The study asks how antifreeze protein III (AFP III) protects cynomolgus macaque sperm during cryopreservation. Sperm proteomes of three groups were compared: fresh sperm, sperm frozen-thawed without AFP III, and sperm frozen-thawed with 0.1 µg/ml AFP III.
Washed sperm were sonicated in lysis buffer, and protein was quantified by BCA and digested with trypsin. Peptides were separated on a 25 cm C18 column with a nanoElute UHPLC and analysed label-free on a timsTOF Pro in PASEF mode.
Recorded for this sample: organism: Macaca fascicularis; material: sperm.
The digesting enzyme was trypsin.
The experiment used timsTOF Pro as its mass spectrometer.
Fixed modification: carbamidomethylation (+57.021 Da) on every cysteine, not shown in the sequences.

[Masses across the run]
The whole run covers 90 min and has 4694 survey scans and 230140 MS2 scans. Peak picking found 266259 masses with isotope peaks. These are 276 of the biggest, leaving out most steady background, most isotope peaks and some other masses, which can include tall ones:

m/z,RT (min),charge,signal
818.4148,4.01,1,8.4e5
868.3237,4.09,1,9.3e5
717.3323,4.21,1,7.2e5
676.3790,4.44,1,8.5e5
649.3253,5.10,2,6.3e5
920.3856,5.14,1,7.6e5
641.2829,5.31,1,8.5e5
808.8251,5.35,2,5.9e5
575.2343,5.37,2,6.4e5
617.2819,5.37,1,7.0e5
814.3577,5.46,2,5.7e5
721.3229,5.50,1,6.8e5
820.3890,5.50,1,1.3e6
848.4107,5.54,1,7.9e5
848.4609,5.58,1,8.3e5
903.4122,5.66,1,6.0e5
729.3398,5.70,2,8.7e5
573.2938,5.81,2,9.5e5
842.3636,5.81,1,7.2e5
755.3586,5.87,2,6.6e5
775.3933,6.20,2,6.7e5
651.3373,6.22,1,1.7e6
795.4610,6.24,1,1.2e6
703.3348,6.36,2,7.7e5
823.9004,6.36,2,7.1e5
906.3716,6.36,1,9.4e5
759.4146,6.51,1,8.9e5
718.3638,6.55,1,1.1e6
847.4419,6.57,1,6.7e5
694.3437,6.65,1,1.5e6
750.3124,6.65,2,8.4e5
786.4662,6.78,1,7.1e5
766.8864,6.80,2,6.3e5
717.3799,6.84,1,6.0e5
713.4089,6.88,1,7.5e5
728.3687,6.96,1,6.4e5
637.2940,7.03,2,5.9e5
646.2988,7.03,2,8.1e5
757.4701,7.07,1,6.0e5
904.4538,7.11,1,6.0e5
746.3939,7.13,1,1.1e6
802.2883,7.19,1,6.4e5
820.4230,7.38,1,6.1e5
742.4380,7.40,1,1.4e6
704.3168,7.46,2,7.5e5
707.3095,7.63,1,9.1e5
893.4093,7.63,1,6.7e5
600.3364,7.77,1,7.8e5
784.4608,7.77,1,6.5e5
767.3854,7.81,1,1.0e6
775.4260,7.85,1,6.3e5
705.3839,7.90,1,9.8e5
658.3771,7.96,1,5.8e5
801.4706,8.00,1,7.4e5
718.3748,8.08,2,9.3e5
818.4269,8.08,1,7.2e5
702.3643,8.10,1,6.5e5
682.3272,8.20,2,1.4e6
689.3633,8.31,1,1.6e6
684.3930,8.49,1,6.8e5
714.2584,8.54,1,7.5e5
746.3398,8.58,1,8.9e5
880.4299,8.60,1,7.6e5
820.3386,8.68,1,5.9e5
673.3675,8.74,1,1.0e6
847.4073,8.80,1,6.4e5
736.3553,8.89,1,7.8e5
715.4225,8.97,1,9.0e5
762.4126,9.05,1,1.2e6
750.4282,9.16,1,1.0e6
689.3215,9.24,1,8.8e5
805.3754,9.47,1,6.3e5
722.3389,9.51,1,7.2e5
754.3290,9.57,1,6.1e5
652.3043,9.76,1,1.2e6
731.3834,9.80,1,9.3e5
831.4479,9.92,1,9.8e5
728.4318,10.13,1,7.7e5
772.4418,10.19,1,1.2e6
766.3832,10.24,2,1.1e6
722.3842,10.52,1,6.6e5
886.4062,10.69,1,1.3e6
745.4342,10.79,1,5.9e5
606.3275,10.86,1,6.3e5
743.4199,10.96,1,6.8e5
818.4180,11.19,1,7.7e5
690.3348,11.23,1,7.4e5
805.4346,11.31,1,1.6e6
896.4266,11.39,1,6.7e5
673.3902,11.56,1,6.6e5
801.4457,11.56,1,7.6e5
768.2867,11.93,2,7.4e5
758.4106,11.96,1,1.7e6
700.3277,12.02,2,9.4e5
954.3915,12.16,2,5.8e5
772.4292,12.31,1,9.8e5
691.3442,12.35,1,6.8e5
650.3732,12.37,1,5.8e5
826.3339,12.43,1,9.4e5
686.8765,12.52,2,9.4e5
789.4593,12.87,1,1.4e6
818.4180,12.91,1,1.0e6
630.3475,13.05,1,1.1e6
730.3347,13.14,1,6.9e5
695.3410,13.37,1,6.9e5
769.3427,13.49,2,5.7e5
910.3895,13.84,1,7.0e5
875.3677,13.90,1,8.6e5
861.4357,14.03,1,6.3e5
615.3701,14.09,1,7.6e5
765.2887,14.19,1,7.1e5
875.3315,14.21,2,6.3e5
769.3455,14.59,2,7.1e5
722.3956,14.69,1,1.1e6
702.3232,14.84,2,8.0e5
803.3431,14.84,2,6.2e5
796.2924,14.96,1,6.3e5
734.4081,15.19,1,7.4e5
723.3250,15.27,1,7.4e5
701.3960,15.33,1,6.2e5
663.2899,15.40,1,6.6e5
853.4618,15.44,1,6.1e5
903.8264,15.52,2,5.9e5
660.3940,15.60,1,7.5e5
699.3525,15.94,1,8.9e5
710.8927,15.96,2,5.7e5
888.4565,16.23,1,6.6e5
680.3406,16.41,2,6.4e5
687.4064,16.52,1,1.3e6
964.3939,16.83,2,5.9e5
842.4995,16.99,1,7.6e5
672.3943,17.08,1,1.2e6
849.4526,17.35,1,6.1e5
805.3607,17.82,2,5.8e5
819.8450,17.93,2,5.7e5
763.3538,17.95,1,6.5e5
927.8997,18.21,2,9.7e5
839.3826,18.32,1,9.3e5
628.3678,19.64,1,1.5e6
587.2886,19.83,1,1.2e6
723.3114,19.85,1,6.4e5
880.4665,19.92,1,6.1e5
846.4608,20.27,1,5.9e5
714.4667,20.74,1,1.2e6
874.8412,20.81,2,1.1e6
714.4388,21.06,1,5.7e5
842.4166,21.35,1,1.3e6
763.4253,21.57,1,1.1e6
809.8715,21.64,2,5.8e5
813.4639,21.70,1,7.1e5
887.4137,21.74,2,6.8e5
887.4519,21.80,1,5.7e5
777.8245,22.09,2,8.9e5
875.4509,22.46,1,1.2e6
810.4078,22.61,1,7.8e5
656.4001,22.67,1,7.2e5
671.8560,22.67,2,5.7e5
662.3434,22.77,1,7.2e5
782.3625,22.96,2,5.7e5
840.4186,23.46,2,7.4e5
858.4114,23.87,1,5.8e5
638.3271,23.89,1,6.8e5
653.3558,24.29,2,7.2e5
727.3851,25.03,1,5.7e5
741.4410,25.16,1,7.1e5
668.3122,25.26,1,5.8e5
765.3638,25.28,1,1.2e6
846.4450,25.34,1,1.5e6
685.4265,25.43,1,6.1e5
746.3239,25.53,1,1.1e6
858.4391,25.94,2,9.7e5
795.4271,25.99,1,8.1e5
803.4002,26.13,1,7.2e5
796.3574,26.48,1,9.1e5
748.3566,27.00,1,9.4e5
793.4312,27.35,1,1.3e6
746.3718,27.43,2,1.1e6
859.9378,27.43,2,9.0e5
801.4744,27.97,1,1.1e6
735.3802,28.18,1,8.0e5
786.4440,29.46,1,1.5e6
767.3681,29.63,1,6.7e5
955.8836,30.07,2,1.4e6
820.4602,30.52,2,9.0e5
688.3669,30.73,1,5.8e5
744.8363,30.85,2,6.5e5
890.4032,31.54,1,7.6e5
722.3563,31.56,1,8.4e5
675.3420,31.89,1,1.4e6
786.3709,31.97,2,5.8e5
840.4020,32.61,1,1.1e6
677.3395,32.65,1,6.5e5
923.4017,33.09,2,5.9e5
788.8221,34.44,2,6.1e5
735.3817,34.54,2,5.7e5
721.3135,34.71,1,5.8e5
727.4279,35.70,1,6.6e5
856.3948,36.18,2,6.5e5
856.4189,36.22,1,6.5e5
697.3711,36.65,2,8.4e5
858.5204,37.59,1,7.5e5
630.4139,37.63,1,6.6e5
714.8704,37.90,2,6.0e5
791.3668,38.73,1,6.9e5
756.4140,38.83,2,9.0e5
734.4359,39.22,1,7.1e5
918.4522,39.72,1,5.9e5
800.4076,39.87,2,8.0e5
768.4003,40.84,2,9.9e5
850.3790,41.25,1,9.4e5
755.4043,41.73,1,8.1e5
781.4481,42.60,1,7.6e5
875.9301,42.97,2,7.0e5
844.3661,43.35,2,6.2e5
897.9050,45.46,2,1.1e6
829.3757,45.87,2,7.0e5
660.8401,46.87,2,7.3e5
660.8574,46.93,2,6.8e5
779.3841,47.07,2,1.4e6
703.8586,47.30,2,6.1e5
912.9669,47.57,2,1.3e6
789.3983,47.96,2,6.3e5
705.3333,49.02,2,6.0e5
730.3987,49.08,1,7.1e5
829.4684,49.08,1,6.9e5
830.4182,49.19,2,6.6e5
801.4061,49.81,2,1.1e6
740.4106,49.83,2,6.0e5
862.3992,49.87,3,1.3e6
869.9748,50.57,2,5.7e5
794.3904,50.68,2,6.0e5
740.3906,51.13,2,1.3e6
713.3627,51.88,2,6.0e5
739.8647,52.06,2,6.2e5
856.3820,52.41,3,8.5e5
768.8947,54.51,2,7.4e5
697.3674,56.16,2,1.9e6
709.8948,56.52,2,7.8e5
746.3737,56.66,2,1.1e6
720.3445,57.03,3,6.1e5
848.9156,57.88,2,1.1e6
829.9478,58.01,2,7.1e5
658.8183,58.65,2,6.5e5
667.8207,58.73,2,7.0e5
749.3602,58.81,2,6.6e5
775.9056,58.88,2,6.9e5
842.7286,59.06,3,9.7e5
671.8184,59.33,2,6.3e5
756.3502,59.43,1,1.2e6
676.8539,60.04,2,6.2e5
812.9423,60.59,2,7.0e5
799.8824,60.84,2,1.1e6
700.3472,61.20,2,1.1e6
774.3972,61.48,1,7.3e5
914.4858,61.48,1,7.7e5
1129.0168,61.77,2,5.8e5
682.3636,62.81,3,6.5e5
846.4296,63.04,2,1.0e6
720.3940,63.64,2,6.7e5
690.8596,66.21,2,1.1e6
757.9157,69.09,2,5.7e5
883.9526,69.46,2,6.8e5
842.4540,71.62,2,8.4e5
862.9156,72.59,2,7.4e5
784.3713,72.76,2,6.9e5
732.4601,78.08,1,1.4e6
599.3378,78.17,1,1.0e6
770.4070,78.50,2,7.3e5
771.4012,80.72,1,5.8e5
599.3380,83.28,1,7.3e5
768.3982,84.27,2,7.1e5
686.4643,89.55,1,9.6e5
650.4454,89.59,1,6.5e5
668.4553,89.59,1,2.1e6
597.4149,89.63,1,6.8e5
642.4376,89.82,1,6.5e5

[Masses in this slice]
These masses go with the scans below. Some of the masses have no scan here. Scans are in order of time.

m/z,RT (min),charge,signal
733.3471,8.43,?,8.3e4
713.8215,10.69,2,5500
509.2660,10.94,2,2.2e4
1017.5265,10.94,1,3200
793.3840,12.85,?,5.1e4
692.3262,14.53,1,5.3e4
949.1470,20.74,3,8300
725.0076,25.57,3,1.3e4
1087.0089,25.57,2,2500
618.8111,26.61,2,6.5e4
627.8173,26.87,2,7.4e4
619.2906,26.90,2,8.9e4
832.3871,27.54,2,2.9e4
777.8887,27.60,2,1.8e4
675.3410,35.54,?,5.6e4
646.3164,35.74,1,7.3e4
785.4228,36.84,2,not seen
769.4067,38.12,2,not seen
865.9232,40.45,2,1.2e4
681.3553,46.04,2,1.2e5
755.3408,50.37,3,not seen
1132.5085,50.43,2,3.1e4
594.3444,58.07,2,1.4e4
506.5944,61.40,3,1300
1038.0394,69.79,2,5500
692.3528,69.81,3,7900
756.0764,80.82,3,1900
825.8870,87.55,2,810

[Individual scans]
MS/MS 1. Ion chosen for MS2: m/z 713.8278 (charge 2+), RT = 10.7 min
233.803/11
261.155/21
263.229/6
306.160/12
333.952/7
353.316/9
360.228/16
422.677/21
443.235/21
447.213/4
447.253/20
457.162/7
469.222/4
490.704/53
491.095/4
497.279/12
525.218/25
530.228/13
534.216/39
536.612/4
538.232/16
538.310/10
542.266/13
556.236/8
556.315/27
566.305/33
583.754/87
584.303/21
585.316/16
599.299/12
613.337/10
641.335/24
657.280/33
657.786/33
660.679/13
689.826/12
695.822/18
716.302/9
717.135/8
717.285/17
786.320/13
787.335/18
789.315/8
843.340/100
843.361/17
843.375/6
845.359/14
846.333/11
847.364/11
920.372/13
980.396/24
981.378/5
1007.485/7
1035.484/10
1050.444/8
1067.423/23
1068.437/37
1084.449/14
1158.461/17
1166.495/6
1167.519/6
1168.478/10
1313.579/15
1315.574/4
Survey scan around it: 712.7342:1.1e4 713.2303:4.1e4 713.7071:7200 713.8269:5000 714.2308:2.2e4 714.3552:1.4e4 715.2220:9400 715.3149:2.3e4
Match: IFVSHGAGEHCGR
Confidence: 99%
Peak identities: b2 = 261.155, b3 = 360.228, b4 = 447.253, y9^2 = 490.704, y10-18^2 = 525.218, y10^2 = 534.216, a5 = 556.315, b5-18 = 566.305, y11^2 = 583.754, b5 = 584.303, a6 = 613.337, b6 = 641.335, y12^2 = 657.280, y12^2 isotope = 657.786, y7 = 786.320, y8 = 843.340, y9 = 980.396, a10 = 1007.485, b10 = 1035.484, y10 = 1067.423, y11 = 1166.495, y12 = 1313.579

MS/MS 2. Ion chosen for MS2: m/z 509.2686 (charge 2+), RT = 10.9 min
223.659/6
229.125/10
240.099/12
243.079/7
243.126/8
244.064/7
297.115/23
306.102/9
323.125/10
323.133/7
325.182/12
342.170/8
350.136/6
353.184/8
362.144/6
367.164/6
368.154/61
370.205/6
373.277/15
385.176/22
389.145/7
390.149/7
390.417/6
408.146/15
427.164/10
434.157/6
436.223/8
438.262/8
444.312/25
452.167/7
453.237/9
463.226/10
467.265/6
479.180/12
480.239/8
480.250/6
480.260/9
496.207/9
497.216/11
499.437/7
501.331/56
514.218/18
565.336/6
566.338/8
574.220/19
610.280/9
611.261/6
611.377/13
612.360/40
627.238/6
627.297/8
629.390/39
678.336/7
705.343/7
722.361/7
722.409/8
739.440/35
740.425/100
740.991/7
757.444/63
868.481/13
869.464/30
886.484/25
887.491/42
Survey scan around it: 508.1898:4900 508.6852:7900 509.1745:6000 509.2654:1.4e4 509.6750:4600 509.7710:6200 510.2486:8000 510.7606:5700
Match: MEQQGALLK
Confidence: 99%
Peak identities: b2-18 = 243.079, int(QGAL) = 370.205, y3 = 373.277, int(QQGA) = 385.176, b3 = 389.145, y4 = 444.312, y5 = 501.331, b5 = 574.220, y6-17 = 612.360, b6-18 = 627.238, y6 = 629.390, y7-17 = 740.425, y7 = 757.444, y8-18 = 868.481, y8-17 = 869.464, y8 = 886.484

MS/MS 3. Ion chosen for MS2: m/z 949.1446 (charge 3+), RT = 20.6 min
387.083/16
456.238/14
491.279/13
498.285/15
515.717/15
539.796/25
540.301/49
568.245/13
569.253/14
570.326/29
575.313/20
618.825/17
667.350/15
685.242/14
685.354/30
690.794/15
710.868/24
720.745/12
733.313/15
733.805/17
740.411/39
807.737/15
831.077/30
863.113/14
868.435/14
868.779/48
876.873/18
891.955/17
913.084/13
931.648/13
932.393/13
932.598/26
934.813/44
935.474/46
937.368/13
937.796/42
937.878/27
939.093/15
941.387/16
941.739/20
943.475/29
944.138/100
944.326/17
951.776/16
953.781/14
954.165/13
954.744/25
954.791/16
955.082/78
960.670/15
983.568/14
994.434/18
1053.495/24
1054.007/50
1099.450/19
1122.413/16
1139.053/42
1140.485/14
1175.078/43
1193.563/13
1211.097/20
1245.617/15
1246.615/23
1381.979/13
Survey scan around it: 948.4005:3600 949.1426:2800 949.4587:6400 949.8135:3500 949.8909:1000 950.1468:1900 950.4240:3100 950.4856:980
Match: LEIAAAK[Carbamyl]NTNNNQSPSAPPAKPPSTQR
Confidence: 40%
Close rivals: something else (60%)
Peak identities: b5 = 498.285, y10^2 = 539.796, y11^2 = 575.313, y12^2 = 618.825, y6-18 = 667.350, y6 = 685.354, y14^2 = 710.868, b7 = 740.411, y25^3 = 868.435, parent-17^3 = 943.475, y20^2 = 1053.495, y21^2 = 1139.053, y24^2 = 1245.617

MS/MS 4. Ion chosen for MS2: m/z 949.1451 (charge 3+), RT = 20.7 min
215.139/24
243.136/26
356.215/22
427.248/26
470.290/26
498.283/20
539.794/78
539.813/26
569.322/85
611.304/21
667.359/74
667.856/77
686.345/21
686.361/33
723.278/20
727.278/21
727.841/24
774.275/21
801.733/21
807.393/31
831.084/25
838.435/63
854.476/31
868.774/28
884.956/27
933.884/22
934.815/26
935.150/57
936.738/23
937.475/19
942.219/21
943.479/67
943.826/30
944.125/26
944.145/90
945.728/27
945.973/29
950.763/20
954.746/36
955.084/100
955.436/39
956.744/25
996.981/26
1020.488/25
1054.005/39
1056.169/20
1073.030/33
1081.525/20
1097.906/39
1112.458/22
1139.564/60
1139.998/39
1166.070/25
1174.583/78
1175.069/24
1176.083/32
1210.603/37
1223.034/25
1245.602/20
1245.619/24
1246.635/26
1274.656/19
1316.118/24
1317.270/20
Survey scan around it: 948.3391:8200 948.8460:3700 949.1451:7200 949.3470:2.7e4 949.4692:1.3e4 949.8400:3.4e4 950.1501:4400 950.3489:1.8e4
Match: LEIAAAK[Carbamyl]NTNNNQSPSAPPAKPPSTQR
Confidence: 35%
Close rivals: something else (65%)
Peak identities: a2 = 215.139, b2 = 243.136, b3 = 356.215, b4 = 427.248, a5 = 470.290, b5 = 498.283, y10^2 = 539.794, b6 = 569.322, y13^2 = 667.359, y13^2 isotope = 667.856, b8 = 854.476, y18-17^2 = 937.475, parent-17^3 = 943.479, y18^2 = 945.973, y22-17^2 = 1166.070, y22^2 = 1174.583, y24^2 = 1245.619

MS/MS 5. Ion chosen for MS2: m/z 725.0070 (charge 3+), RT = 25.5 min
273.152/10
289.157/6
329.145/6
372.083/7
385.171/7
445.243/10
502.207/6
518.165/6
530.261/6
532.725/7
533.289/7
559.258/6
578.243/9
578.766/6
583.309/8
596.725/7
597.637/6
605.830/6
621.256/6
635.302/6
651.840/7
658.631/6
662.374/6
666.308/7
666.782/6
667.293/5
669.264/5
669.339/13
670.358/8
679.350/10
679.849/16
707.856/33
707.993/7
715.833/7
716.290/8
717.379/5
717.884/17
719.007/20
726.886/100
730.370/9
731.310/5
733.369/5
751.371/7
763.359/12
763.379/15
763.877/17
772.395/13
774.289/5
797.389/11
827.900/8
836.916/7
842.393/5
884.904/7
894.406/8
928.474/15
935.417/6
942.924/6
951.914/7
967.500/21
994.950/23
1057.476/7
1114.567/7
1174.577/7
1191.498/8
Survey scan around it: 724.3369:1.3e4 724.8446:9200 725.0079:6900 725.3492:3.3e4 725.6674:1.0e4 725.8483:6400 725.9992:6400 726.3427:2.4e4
Match: ALSDDEQGGSVFAVQSHGVNR
Confidence: 99%
Peak identities: y2 = 289.157, y4 = 445.243, b5 = 502.207, y6 = 669.339, y13-18^2 = 670.358, y13^2 = 679.350, y13^2 isotope = 679.849, y14^2 = 707.856, parent-18^3 = 719.007, y15-17^2 = 763.379, y15-17^2 isotope = 763.877, y7 = 797.389, y16-17^2 = 827.900, b18-17^2 = 884.904, b19^2 = 942.924, y9 = 967.500, y19^2 = 994.950, y10 = 1114.567

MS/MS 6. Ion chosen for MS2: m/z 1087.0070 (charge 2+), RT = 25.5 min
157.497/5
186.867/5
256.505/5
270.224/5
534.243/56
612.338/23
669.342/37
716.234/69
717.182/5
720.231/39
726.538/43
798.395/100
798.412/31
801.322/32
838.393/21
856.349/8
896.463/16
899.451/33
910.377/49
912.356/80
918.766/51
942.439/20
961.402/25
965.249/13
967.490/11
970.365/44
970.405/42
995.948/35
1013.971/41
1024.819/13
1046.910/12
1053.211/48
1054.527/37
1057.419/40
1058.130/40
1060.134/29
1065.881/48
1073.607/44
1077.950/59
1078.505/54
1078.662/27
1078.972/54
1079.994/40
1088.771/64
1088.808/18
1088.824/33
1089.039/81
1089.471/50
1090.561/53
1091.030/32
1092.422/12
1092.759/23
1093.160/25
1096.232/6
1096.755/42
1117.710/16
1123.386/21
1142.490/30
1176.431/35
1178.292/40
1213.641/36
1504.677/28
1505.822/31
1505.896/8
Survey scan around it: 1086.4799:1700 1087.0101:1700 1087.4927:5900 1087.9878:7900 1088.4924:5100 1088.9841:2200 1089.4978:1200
Match: ALSDDEQGGSVFAVQSHGVNR
Confidence: 60%
Close rivals: something else (40%)
Peak identities: y6 = 669.342, y8 = 896.463, y18-18^2 = 942.439, y9 = 967.490, parent-17^2 = 1078.505, y11 = 1213.641, b15 = 1504.677

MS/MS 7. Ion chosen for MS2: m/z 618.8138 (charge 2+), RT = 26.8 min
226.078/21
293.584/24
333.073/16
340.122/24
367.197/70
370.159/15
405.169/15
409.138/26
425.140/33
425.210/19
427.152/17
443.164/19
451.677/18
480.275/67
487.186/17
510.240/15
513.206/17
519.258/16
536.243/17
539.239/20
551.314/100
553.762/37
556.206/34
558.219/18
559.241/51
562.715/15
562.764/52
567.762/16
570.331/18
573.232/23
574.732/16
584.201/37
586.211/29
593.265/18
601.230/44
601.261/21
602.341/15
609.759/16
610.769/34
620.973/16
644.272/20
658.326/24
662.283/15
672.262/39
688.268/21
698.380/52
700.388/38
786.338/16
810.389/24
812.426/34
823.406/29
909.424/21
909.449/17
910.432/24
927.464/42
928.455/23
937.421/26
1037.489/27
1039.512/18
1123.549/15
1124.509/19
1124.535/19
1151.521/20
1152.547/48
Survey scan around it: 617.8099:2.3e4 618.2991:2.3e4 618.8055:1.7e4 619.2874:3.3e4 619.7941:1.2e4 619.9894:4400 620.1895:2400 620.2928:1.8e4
Match: LS[Dehydrated]QNNFALGYK
Confidence: 90%
Peak identities: y3 = 367.197, b4 = 425.210, y4 = 480.275, y9-17^2 = 519.258, y5 = 551.314, y10-17^2 = 553.762, y6 = 698.380, y7 = 812.426, b9-18 = 909.449, b9-17 = 910.432, b9 = 927.464, y9-17 = 1037.489, y10 = 1123.549

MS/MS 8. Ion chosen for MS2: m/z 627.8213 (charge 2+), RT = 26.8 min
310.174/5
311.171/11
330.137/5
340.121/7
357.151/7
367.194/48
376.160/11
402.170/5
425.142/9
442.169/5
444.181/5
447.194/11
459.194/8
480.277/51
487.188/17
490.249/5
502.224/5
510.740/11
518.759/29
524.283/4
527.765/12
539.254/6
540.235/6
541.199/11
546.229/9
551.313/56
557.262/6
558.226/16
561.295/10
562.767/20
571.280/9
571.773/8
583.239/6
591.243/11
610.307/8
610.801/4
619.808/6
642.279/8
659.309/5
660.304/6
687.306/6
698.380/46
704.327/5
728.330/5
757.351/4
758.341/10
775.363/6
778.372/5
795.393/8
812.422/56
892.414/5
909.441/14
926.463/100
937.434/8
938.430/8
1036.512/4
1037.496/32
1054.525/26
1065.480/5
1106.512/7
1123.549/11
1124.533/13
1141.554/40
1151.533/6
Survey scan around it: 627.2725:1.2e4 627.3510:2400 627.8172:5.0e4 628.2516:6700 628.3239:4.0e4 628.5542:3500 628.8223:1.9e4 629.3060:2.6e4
Relative to scan 7, this peptide measures about 18.01 Da heavier. Shared peaks include that scan's y3, y4, y5, y6 and y7. Shifted by that mass: scan 7's y10 to 1141.554.
Match: LSQNNFALGYK
Confidence: 99%
Peak identities: y2 = 310.174, b3-18 = 311.171, int(SQN) = 330.137, int(QNN) = 357.151, y3 = 367.194, int(NNF) = 376.160, int(SQNN) = 444.181, int(NNFA) = 447.194, y4 = 480.277, y9^2 = 527.765, b5-18 = 539.254, b5-17 = 540.235, y5 = 551.313, b5 = 557.262, y10-17^2 = 562.767, y10^2 = 571.280, b6-17 = 687.306, y6 = 698.380, b6 = 704.327, b7-18 = 757.351, b7-17 = 758.341, b7 = 775.363, y7-17 = 795.393, y7 = 812.422, y8-17 = 909.441, y8 = 926.463, y9-17 = 1037.496, y9 = 1054.525, y10-18 = 1123.549, y10-17 = 1124.533, y10 = 1141.554

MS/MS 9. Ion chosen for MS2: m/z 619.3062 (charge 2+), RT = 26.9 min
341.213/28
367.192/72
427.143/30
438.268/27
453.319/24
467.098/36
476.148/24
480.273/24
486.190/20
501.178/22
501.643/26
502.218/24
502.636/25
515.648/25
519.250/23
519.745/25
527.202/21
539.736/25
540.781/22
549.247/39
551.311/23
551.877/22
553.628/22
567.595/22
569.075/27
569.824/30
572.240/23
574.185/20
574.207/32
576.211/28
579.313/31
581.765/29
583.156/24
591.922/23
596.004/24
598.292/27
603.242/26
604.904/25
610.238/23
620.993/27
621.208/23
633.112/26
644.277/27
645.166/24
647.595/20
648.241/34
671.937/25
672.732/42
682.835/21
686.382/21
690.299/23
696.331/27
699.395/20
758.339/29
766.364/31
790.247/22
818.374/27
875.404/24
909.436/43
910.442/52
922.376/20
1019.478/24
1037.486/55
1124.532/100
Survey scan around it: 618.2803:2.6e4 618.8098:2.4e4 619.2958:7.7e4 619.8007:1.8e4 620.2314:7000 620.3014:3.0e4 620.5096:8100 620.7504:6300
Match: LSQN[Ammonia-loss]NFALGYK
Confidence: 35%
Close rivals: LSQNN[Ammonia-loss]FALGYK (35%); something else (30%)
Localization is not certain.
Peak identities, assuming the first: y3 = 367.192, y4 = 480.273, y9^2 = 519.250, y5 = 551.311, b7 = 758.339, y8 = 909.436, b9-18 = 910.442, y9 = 1037.486, y10 = 1124.532

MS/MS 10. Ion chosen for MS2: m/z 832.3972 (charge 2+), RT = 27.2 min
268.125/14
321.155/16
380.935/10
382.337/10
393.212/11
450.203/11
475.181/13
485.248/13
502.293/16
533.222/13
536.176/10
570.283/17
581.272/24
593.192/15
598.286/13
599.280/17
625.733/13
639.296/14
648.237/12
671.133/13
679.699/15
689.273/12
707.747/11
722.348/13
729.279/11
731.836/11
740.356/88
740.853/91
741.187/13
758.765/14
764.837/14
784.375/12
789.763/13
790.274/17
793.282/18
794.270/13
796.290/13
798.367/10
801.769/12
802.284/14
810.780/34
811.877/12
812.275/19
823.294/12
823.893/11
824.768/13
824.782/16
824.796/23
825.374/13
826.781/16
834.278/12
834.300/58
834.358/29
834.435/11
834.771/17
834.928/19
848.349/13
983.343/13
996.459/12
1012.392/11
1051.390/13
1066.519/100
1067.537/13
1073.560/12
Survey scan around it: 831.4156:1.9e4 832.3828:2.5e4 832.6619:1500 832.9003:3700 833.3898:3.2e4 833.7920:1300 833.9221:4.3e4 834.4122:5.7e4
Match: PSPTSQPGGHESLVDR
Confidence: 55%
Close rivals: something else (45%)
Peak identities: y4 = 502.293, a6 = 570.283, b6 = 598.286, y14-17^2 = 731.836, y14^2 = 740.356, y14^2 isotope = 740.853, parent-17^2 = 823.893, y10 = 1066.519

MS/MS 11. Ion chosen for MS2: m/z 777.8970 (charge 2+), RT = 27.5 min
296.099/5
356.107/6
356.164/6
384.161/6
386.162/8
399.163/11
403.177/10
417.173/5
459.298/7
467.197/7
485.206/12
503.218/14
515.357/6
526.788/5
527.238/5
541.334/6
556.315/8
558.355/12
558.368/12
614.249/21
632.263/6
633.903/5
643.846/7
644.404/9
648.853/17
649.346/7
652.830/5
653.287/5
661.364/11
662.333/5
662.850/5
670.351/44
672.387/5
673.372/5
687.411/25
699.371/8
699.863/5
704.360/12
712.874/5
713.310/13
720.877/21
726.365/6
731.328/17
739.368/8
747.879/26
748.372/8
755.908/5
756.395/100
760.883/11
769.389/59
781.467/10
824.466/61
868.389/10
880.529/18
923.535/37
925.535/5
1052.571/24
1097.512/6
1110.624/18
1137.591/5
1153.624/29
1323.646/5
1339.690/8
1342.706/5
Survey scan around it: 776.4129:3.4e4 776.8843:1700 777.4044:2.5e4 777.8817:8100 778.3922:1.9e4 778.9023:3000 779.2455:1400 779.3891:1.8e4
Match: NTWTEVHEVK[Carbamyl]LR
Confidence: 90%
Peak identities: b3-18 = 384.161, int(WTE-18) = 399.163, int(WTE) = 417.173, y3 = 459.298, b4-18 = 485.206, b4 = 503.218, y8^2 = 526.788, y4-17 = 541.334, y4 = 558.368, b5-18 = 614.249, b5 = 632.263, y10^2 = 670.351, y5 = 687.411, b6-18 = 713.310, y11^2 = 720.877, b6 = 731.328, parent-17^2 = 769.389, y6 = 824.466, b7 = 868.389, y7 = 923.535, y8 = 1052.571, y9 = 1153.624, y10 = 1339.690

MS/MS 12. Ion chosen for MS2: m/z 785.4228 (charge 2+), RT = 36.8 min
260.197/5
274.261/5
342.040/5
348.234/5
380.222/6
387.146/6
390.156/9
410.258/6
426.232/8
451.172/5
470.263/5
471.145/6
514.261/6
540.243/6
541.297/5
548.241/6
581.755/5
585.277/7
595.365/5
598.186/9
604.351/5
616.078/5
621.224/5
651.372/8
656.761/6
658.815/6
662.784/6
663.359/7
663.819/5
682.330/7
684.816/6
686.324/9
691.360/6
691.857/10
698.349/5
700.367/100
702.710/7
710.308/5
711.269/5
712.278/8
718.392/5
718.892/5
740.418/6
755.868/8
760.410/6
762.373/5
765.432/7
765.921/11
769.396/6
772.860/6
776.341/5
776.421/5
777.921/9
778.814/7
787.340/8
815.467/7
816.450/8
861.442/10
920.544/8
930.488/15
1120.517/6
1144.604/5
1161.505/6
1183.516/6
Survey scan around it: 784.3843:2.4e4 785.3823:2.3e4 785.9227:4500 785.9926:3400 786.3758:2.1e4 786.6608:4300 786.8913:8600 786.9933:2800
Match: VAPSATLDIGLQQEK
Confidence: 60%
Close rivals: something else (40%)
Peak identities: b5 = 426.232, y4-18 = 514.261, y13-18^2 = 691.360, y13-17^2 = 691.857, y13^2 = 700.367, parent-18^2 = 776.421, y7 = 815.467, y8 = 930.488, y10 = 1144.604

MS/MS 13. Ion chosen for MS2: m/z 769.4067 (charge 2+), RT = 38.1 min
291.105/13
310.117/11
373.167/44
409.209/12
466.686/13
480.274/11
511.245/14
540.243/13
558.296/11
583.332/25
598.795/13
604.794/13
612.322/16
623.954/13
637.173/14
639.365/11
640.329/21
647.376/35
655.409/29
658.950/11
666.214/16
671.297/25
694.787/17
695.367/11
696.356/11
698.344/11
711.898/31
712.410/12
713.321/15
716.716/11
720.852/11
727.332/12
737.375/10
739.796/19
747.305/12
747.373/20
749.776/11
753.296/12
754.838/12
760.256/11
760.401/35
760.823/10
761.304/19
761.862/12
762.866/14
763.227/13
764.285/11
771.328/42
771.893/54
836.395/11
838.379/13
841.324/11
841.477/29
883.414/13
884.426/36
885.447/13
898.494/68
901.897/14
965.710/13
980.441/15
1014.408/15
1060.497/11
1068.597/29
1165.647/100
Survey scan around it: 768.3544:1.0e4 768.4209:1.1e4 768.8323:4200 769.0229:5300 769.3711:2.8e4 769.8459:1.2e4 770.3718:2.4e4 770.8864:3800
Match: DEKPGIGGEPLLGQK
Confidence: 99%
Peak identities: b3 = 373.167, int(PGIGGE) = 511.245, y12^2 = 583.332, b6 = 640.329, y13^2 = 647.376, y6 = 655.409, b14^2 = 696.356, y14^2 = 711.898, parent-18^2 = 760.401, y8 = 841.477, b9 = 883.414, y9 = 898.494, y11 = 1068.597, y12 = 1165.647

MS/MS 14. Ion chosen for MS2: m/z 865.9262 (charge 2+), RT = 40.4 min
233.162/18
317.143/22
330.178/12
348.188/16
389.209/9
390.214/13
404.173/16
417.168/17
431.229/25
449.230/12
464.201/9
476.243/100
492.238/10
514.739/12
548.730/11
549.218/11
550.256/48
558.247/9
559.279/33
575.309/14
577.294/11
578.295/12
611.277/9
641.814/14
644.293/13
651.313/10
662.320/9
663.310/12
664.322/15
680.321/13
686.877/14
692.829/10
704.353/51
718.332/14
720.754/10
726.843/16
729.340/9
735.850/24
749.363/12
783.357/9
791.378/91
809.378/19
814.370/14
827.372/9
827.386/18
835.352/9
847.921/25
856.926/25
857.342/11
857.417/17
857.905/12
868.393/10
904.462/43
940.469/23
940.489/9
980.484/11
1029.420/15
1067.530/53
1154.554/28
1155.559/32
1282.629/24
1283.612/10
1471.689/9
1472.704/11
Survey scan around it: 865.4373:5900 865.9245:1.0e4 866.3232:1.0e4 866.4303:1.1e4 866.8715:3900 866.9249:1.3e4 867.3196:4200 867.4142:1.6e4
Match: FISTQSYLSEVSGGQK
Confidence: 99%
Peak identities: a2 = 233.162, int(STQ) = 317.143, b3-18 = 330.178, b3 = 348.188, y4 = 389.209, int(STQS) = 404.173, b4-18 = 431.229, b4 = 449.230, y5 = 476.243, int(QSYL) = 492.238, b5-18 = 559.279, y6 = 575.309, b5 = 577.294, y12^2 = 641.814, b6 = 664.322, y7 = 704.353, y14-18^2 = 726.843, y14^2 = 735.850, y8 = 791.378, b7-18 = 809.378, b7 = 827.386, parent-18^2 = 856.926, parent-17^2 = 857.417, y9 = 904.462, b8 = 940.469, y10 = 1067.530, y11 = 1154.554, y11 isotope = 1155.559, y12 = 1282.629

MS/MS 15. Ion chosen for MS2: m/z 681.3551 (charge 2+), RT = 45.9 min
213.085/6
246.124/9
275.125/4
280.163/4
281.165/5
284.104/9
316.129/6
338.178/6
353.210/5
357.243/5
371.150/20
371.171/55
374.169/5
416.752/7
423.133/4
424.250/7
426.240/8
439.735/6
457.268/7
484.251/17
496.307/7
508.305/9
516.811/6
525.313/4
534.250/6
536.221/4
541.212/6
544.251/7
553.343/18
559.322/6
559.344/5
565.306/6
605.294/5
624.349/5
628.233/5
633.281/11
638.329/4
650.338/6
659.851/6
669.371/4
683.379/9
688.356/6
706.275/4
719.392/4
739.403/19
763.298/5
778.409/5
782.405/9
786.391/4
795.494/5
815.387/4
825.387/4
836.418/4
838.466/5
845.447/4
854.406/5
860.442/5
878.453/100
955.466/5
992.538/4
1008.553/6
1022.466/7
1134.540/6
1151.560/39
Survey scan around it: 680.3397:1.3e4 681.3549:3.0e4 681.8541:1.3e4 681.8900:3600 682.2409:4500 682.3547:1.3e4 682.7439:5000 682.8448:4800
Match: PICLPGTDYVVK
Confidence: 70%
Close rivals: something else (30%)
Peak identities: int(PGTD) = 371.150, b3 = 371.171, y8^2 = 439.735, b4 = 484.251, y4 = 508.305, int(PGTDYV) = 633.281, b6 = 638.329, b8 = 854.406, y8-18 = 860.442, y8 = 878.453, y10-17 = 1134.540, y10 = 1151.560

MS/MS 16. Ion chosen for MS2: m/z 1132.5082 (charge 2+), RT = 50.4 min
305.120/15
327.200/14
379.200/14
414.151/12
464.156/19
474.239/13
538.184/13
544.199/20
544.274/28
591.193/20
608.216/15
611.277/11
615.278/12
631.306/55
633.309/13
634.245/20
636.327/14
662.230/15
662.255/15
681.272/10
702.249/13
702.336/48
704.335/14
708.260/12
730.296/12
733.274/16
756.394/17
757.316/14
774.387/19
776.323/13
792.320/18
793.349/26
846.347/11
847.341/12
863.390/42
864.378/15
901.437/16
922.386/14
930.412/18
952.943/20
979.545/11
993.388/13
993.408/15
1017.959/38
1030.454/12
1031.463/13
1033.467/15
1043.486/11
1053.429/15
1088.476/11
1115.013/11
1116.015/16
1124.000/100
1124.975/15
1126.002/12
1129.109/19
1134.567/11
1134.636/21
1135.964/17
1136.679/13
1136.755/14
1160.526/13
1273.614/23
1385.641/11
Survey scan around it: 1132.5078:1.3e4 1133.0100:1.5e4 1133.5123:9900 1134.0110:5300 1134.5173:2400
Match: YSNDGAALAELEEQAASADKPN
Confidence: 55%
Close rivals: something else (45%)
Peak identities: int(AALA) = 327.200, y5 = 544.274, y6 = 631.306, y7 = 702.336, b9 = 863.390, y9 = 901.437, b20^2 = 1017.959, b11-17 = 1088.476, parent-17^2 = 1124.000

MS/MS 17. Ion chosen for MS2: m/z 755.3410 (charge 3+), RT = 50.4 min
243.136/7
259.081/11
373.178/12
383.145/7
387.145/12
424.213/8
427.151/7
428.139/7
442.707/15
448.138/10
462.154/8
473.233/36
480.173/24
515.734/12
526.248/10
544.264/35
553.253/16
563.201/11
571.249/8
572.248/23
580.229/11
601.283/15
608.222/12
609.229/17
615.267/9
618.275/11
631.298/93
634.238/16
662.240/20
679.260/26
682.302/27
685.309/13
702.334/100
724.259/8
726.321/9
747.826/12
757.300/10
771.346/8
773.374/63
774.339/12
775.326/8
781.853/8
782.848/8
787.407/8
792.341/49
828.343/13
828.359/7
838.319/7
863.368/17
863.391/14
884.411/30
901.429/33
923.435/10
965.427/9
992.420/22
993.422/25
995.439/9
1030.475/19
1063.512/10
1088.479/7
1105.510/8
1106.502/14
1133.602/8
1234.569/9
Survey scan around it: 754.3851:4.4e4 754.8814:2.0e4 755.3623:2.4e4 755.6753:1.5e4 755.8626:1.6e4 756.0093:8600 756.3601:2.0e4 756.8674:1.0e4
Match: YSNDGAALAELEEQAASADKPN
Confidence: 99%
Peak identities: int(EEQ) = 387.145, y9-17^2 = 442.707, b4-18 = 462.154, y4 = 473.233, b4 = 480.173, y10^2 = 515.734, y5-18 = 526.248, y5 = 544.264, y11-18^2 = 571.249, a6 = 580.229, b6 = 608.222, y6 = 631.298, b7-17 = 662.240, b7 = 679.260, y7-17 = 685.309, y7 = 702.334, y8 = 773.374, b8-18 = 774.339, b8-17 = 775.326, b8 = 792.341, b9 = 863.391, y9-17 = 884.411, y9 = 901.429, b10 = 992.420, b10 isotope = 993.422, y10 = 1030.475, b11-17 = 1088.479, b11 = 1105.510, b12 = 1234.569

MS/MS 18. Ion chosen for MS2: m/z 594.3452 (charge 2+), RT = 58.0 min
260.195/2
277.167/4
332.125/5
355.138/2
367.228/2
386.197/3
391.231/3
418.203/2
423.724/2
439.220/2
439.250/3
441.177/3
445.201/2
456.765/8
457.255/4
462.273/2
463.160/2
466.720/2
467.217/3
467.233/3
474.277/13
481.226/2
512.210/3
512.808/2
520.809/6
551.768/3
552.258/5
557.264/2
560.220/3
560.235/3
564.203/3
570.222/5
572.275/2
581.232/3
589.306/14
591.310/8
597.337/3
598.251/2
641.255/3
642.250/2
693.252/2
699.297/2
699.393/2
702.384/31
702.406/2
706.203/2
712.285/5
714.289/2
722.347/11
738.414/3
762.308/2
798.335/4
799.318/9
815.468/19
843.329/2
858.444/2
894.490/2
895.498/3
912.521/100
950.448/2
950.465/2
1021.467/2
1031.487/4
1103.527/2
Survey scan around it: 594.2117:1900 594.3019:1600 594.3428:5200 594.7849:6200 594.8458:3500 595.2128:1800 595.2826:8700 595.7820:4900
Match: FKPLLDWLR
Confidence: 99%
Peak identities: int(PLLD) = 439.250, y7^2 = 456.765, y3-17 = 457.255, y3 = 474.277, y8^2 = 520.809, y4-17 = 572.275, y4 = 589.306, y5 = 702.384, int(PLLDWL) = 738.414, y6 = 815.468, y7-17 = 895.498, y7 = 912.521

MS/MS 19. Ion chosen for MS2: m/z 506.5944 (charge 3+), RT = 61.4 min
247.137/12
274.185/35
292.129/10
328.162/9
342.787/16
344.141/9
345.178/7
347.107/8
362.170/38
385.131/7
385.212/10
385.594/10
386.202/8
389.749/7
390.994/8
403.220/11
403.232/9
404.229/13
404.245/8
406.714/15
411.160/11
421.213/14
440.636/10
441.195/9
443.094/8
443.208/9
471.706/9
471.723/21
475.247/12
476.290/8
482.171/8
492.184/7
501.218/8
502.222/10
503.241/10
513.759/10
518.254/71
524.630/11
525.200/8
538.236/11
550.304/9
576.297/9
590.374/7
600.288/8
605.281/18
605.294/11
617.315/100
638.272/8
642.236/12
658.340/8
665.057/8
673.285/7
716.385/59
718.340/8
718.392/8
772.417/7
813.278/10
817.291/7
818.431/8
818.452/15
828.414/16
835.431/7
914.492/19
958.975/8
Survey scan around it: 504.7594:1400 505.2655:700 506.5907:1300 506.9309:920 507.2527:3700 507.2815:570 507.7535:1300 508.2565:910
Match: FVDLEPTVVDEVR
Confidence: 99%
Peak identities: y2 = 274.185, int(VDE) = 344.141, b3 = 362.170, y3-18 = 385.212, y3-17 = 386.202, y3 = 403.232, int(VVDE) = 443.208, b4 = 475.247, y4-17 = 501.218, y9-17^2 = 513.759, y4 = 518.254, y5-17 = 600.288, y5 = 617.315, y6 = 716.385, y8 = 914.492

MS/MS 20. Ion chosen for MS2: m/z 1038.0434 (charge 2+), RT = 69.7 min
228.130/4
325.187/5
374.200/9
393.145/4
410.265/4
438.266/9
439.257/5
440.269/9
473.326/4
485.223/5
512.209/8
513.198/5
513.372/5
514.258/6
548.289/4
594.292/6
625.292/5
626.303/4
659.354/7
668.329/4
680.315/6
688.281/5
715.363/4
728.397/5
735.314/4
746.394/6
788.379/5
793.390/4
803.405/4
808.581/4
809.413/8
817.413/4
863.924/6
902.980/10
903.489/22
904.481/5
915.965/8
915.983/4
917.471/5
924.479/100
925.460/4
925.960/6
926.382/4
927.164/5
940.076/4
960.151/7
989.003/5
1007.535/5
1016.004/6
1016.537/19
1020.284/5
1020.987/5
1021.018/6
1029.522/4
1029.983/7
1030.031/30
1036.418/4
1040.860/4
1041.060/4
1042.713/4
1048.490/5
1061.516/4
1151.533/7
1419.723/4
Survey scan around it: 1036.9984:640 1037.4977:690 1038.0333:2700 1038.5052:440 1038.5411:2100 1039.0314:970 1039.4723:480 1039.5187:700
Match: unknown

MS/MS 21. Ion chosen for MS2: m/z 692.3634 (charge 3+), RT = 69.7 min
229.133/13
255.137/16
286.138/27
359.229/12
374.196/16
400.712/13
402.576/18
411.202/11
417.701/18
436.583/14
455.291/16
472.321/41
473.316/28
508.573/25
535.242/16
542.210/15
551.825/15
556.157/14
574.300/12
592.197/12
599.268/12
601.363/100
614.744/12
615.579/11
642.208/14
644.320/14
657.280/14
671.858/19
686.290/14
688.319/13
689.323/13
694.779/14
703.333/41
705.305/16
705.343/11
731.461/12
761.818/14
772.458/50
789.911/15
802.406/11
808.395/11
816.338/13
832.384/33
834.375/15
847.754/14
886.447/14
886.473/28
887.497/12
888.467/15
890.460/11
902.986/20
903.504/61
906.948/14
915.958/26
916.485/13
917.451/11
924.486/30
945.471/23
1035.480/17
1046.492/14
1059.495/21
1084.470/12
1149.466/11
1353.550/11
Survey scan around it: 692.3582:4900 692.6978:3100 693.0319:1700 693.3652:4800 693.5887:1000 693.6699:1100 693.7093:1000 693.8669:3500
Match: VQPIYGGTNEIMK[Carbamyl]ELIAR
Confidence: 40%
Close rivals: something else (60%)
Peak identities: y2-17 = 229.133, y4-17 = 455.291, y4 = 472.321, y5 = 601.363, y11-18^2 = 671.858, y6 = 772.458, b14^2 = 802.406, y7-17 = 886.473, y7 = 903.504, b16-17^2 = 906.948, y16-17^2 = 915.958, y16^2 = 924.486, b10 = 1059.495

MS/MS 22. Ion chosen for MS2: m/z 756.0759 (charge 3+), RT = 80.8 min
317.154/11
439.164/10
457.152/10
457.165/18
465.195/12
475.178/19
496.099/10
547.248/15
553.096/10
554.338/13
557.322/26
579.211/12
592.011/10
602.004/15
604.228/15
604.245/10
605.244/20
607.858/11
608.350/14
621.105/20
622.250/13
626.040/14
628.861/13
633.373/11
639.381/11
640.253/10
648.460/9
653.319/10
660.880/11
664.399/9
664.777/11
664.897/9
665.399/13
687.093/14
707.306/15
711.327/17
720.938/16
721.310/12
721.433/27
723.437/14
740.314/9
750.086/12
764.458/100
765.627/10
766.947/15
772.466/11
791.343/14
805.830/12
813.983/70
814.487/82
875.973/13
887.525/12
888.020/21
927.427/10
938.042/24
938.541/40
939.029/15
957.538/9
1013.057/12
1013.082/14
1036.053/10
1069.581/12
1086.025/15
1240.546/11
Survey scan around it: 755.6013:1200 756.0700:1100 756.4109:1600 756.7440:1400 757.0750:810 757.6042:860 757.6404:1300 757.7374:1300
Match: EDFTFVSLLTRPEVITALSK
Confidence: 90%
Peak identities: b4-18 = 475.178, y10^2 = 557.322, y11^2 = 607.858, b5-18 = 622.250, b5 = 640.253, y12^2 = 664.399, y12^2 isotope = 664.897, y12^2 2nd isotope = 665.399, y13^2 = 720.938, b6-18 = 721.310, y13^2 isotope = 721.433, parent-18^3 = 750.086, y14^2 = 764.458, y15^2 = 813.983, y15^2 isotope = 814.487, y16^2 = 887.525, y16^2 isotope = 888.020, y17^2 = 938.042, y17^2 isotope = 938.541, y9 = 957.538

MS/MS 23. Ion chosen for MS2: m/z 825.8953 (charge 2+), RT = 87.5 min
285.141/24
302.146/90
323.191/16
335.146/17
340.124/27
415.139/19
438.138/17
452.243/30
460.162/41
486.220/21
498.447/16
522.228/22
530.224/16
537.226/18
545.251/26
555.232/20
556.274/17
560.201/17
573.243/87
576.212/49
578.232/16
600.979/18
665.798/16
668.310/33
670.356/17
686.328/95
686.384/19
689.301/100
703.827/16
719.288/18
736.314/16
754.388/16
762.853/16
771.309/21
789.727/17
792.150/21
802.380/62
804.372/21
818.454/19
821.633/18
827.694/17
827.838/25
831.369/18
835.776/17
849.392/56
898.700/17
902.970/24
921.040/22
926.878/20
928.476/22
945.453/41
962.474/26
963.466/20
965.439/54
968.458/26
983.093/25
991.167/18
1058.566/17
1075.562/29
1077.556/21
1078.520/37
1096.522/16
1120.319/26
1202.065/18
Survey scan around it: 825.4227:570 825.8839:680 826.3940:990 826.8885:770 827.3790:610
Match: SEENILYLLCNPW
Confidence: 90%
Peak identities: y2 = 302.146, b4 = 460.162, a5 = 545.251, b5-18 = 555.232, b5 = 573.243, y4 = 576.212, b6-18 = 668.310, b6 = 686.328, y5 = 689.301, y6 = 802.380, b7-18 = 831.369, b7 = 849.392, b8-17 = 945.453, b8 = 962.474, y7 = 965.439, b9 = 1075.562, y8 = 1078.520

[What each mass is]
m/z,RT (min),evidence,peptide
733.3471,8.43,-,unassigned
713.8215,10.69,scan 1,IFVSHGAGEHCGR
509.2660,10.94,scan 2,MEQQGALLK
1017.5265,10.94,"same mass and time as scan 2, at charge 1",MEQQGALLK
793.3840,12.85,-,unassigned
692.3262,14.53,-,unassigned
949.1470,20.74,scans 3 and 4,LEIAAAK[Carbamyl]NTNNNQSPSAPPAKPPSTQR (only a guess)
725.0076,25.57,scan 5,ALSDDEQGGSVFAVQSHGVNR
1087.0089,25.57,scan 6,ALSDDEQGGSVFAVQSHGVNR (uncertain)
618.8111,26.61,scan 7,LS[Dehydrated]QNNFALGYK
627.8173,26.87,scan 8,LSQNNFALGYK
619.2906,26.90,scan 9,LSQN[Ammonia-loss]NFALGYK (only a guess)
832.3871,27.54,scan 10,PSPTSQPGGHESLVDR (uncertain)
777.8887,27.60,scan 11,NTWTEVHEVK[Carbamyl]LR
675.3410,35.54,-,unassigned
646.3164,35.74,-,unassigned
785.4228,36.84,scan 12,VAPSATLDIGLQQEK (uncertain)
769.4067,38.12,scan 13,DEKPGIGGEPLLGQK
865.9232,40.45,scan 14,FISTQSYLSEVSGGQK
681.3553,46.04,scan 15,PICLPGTDYVVK (uncertain)
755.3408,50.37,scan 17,YSNDGAALAELEEQAASADKPN
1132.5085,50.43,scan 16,YSNDGAALAELEEQAASADKPN (uncertain)
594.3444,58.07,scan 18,FKPLLDWLR
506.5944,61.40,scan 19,FVDLEPTVVDEVR
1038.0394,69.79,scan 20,unassigned
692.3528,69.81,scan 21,VQPIYGGTNEIMK[Carbamyl]ELIAR (only a guess)
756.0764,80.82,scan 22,EDFTFVSLLTRPEVITALSK
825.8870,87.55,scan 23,SEENILYLLCNPW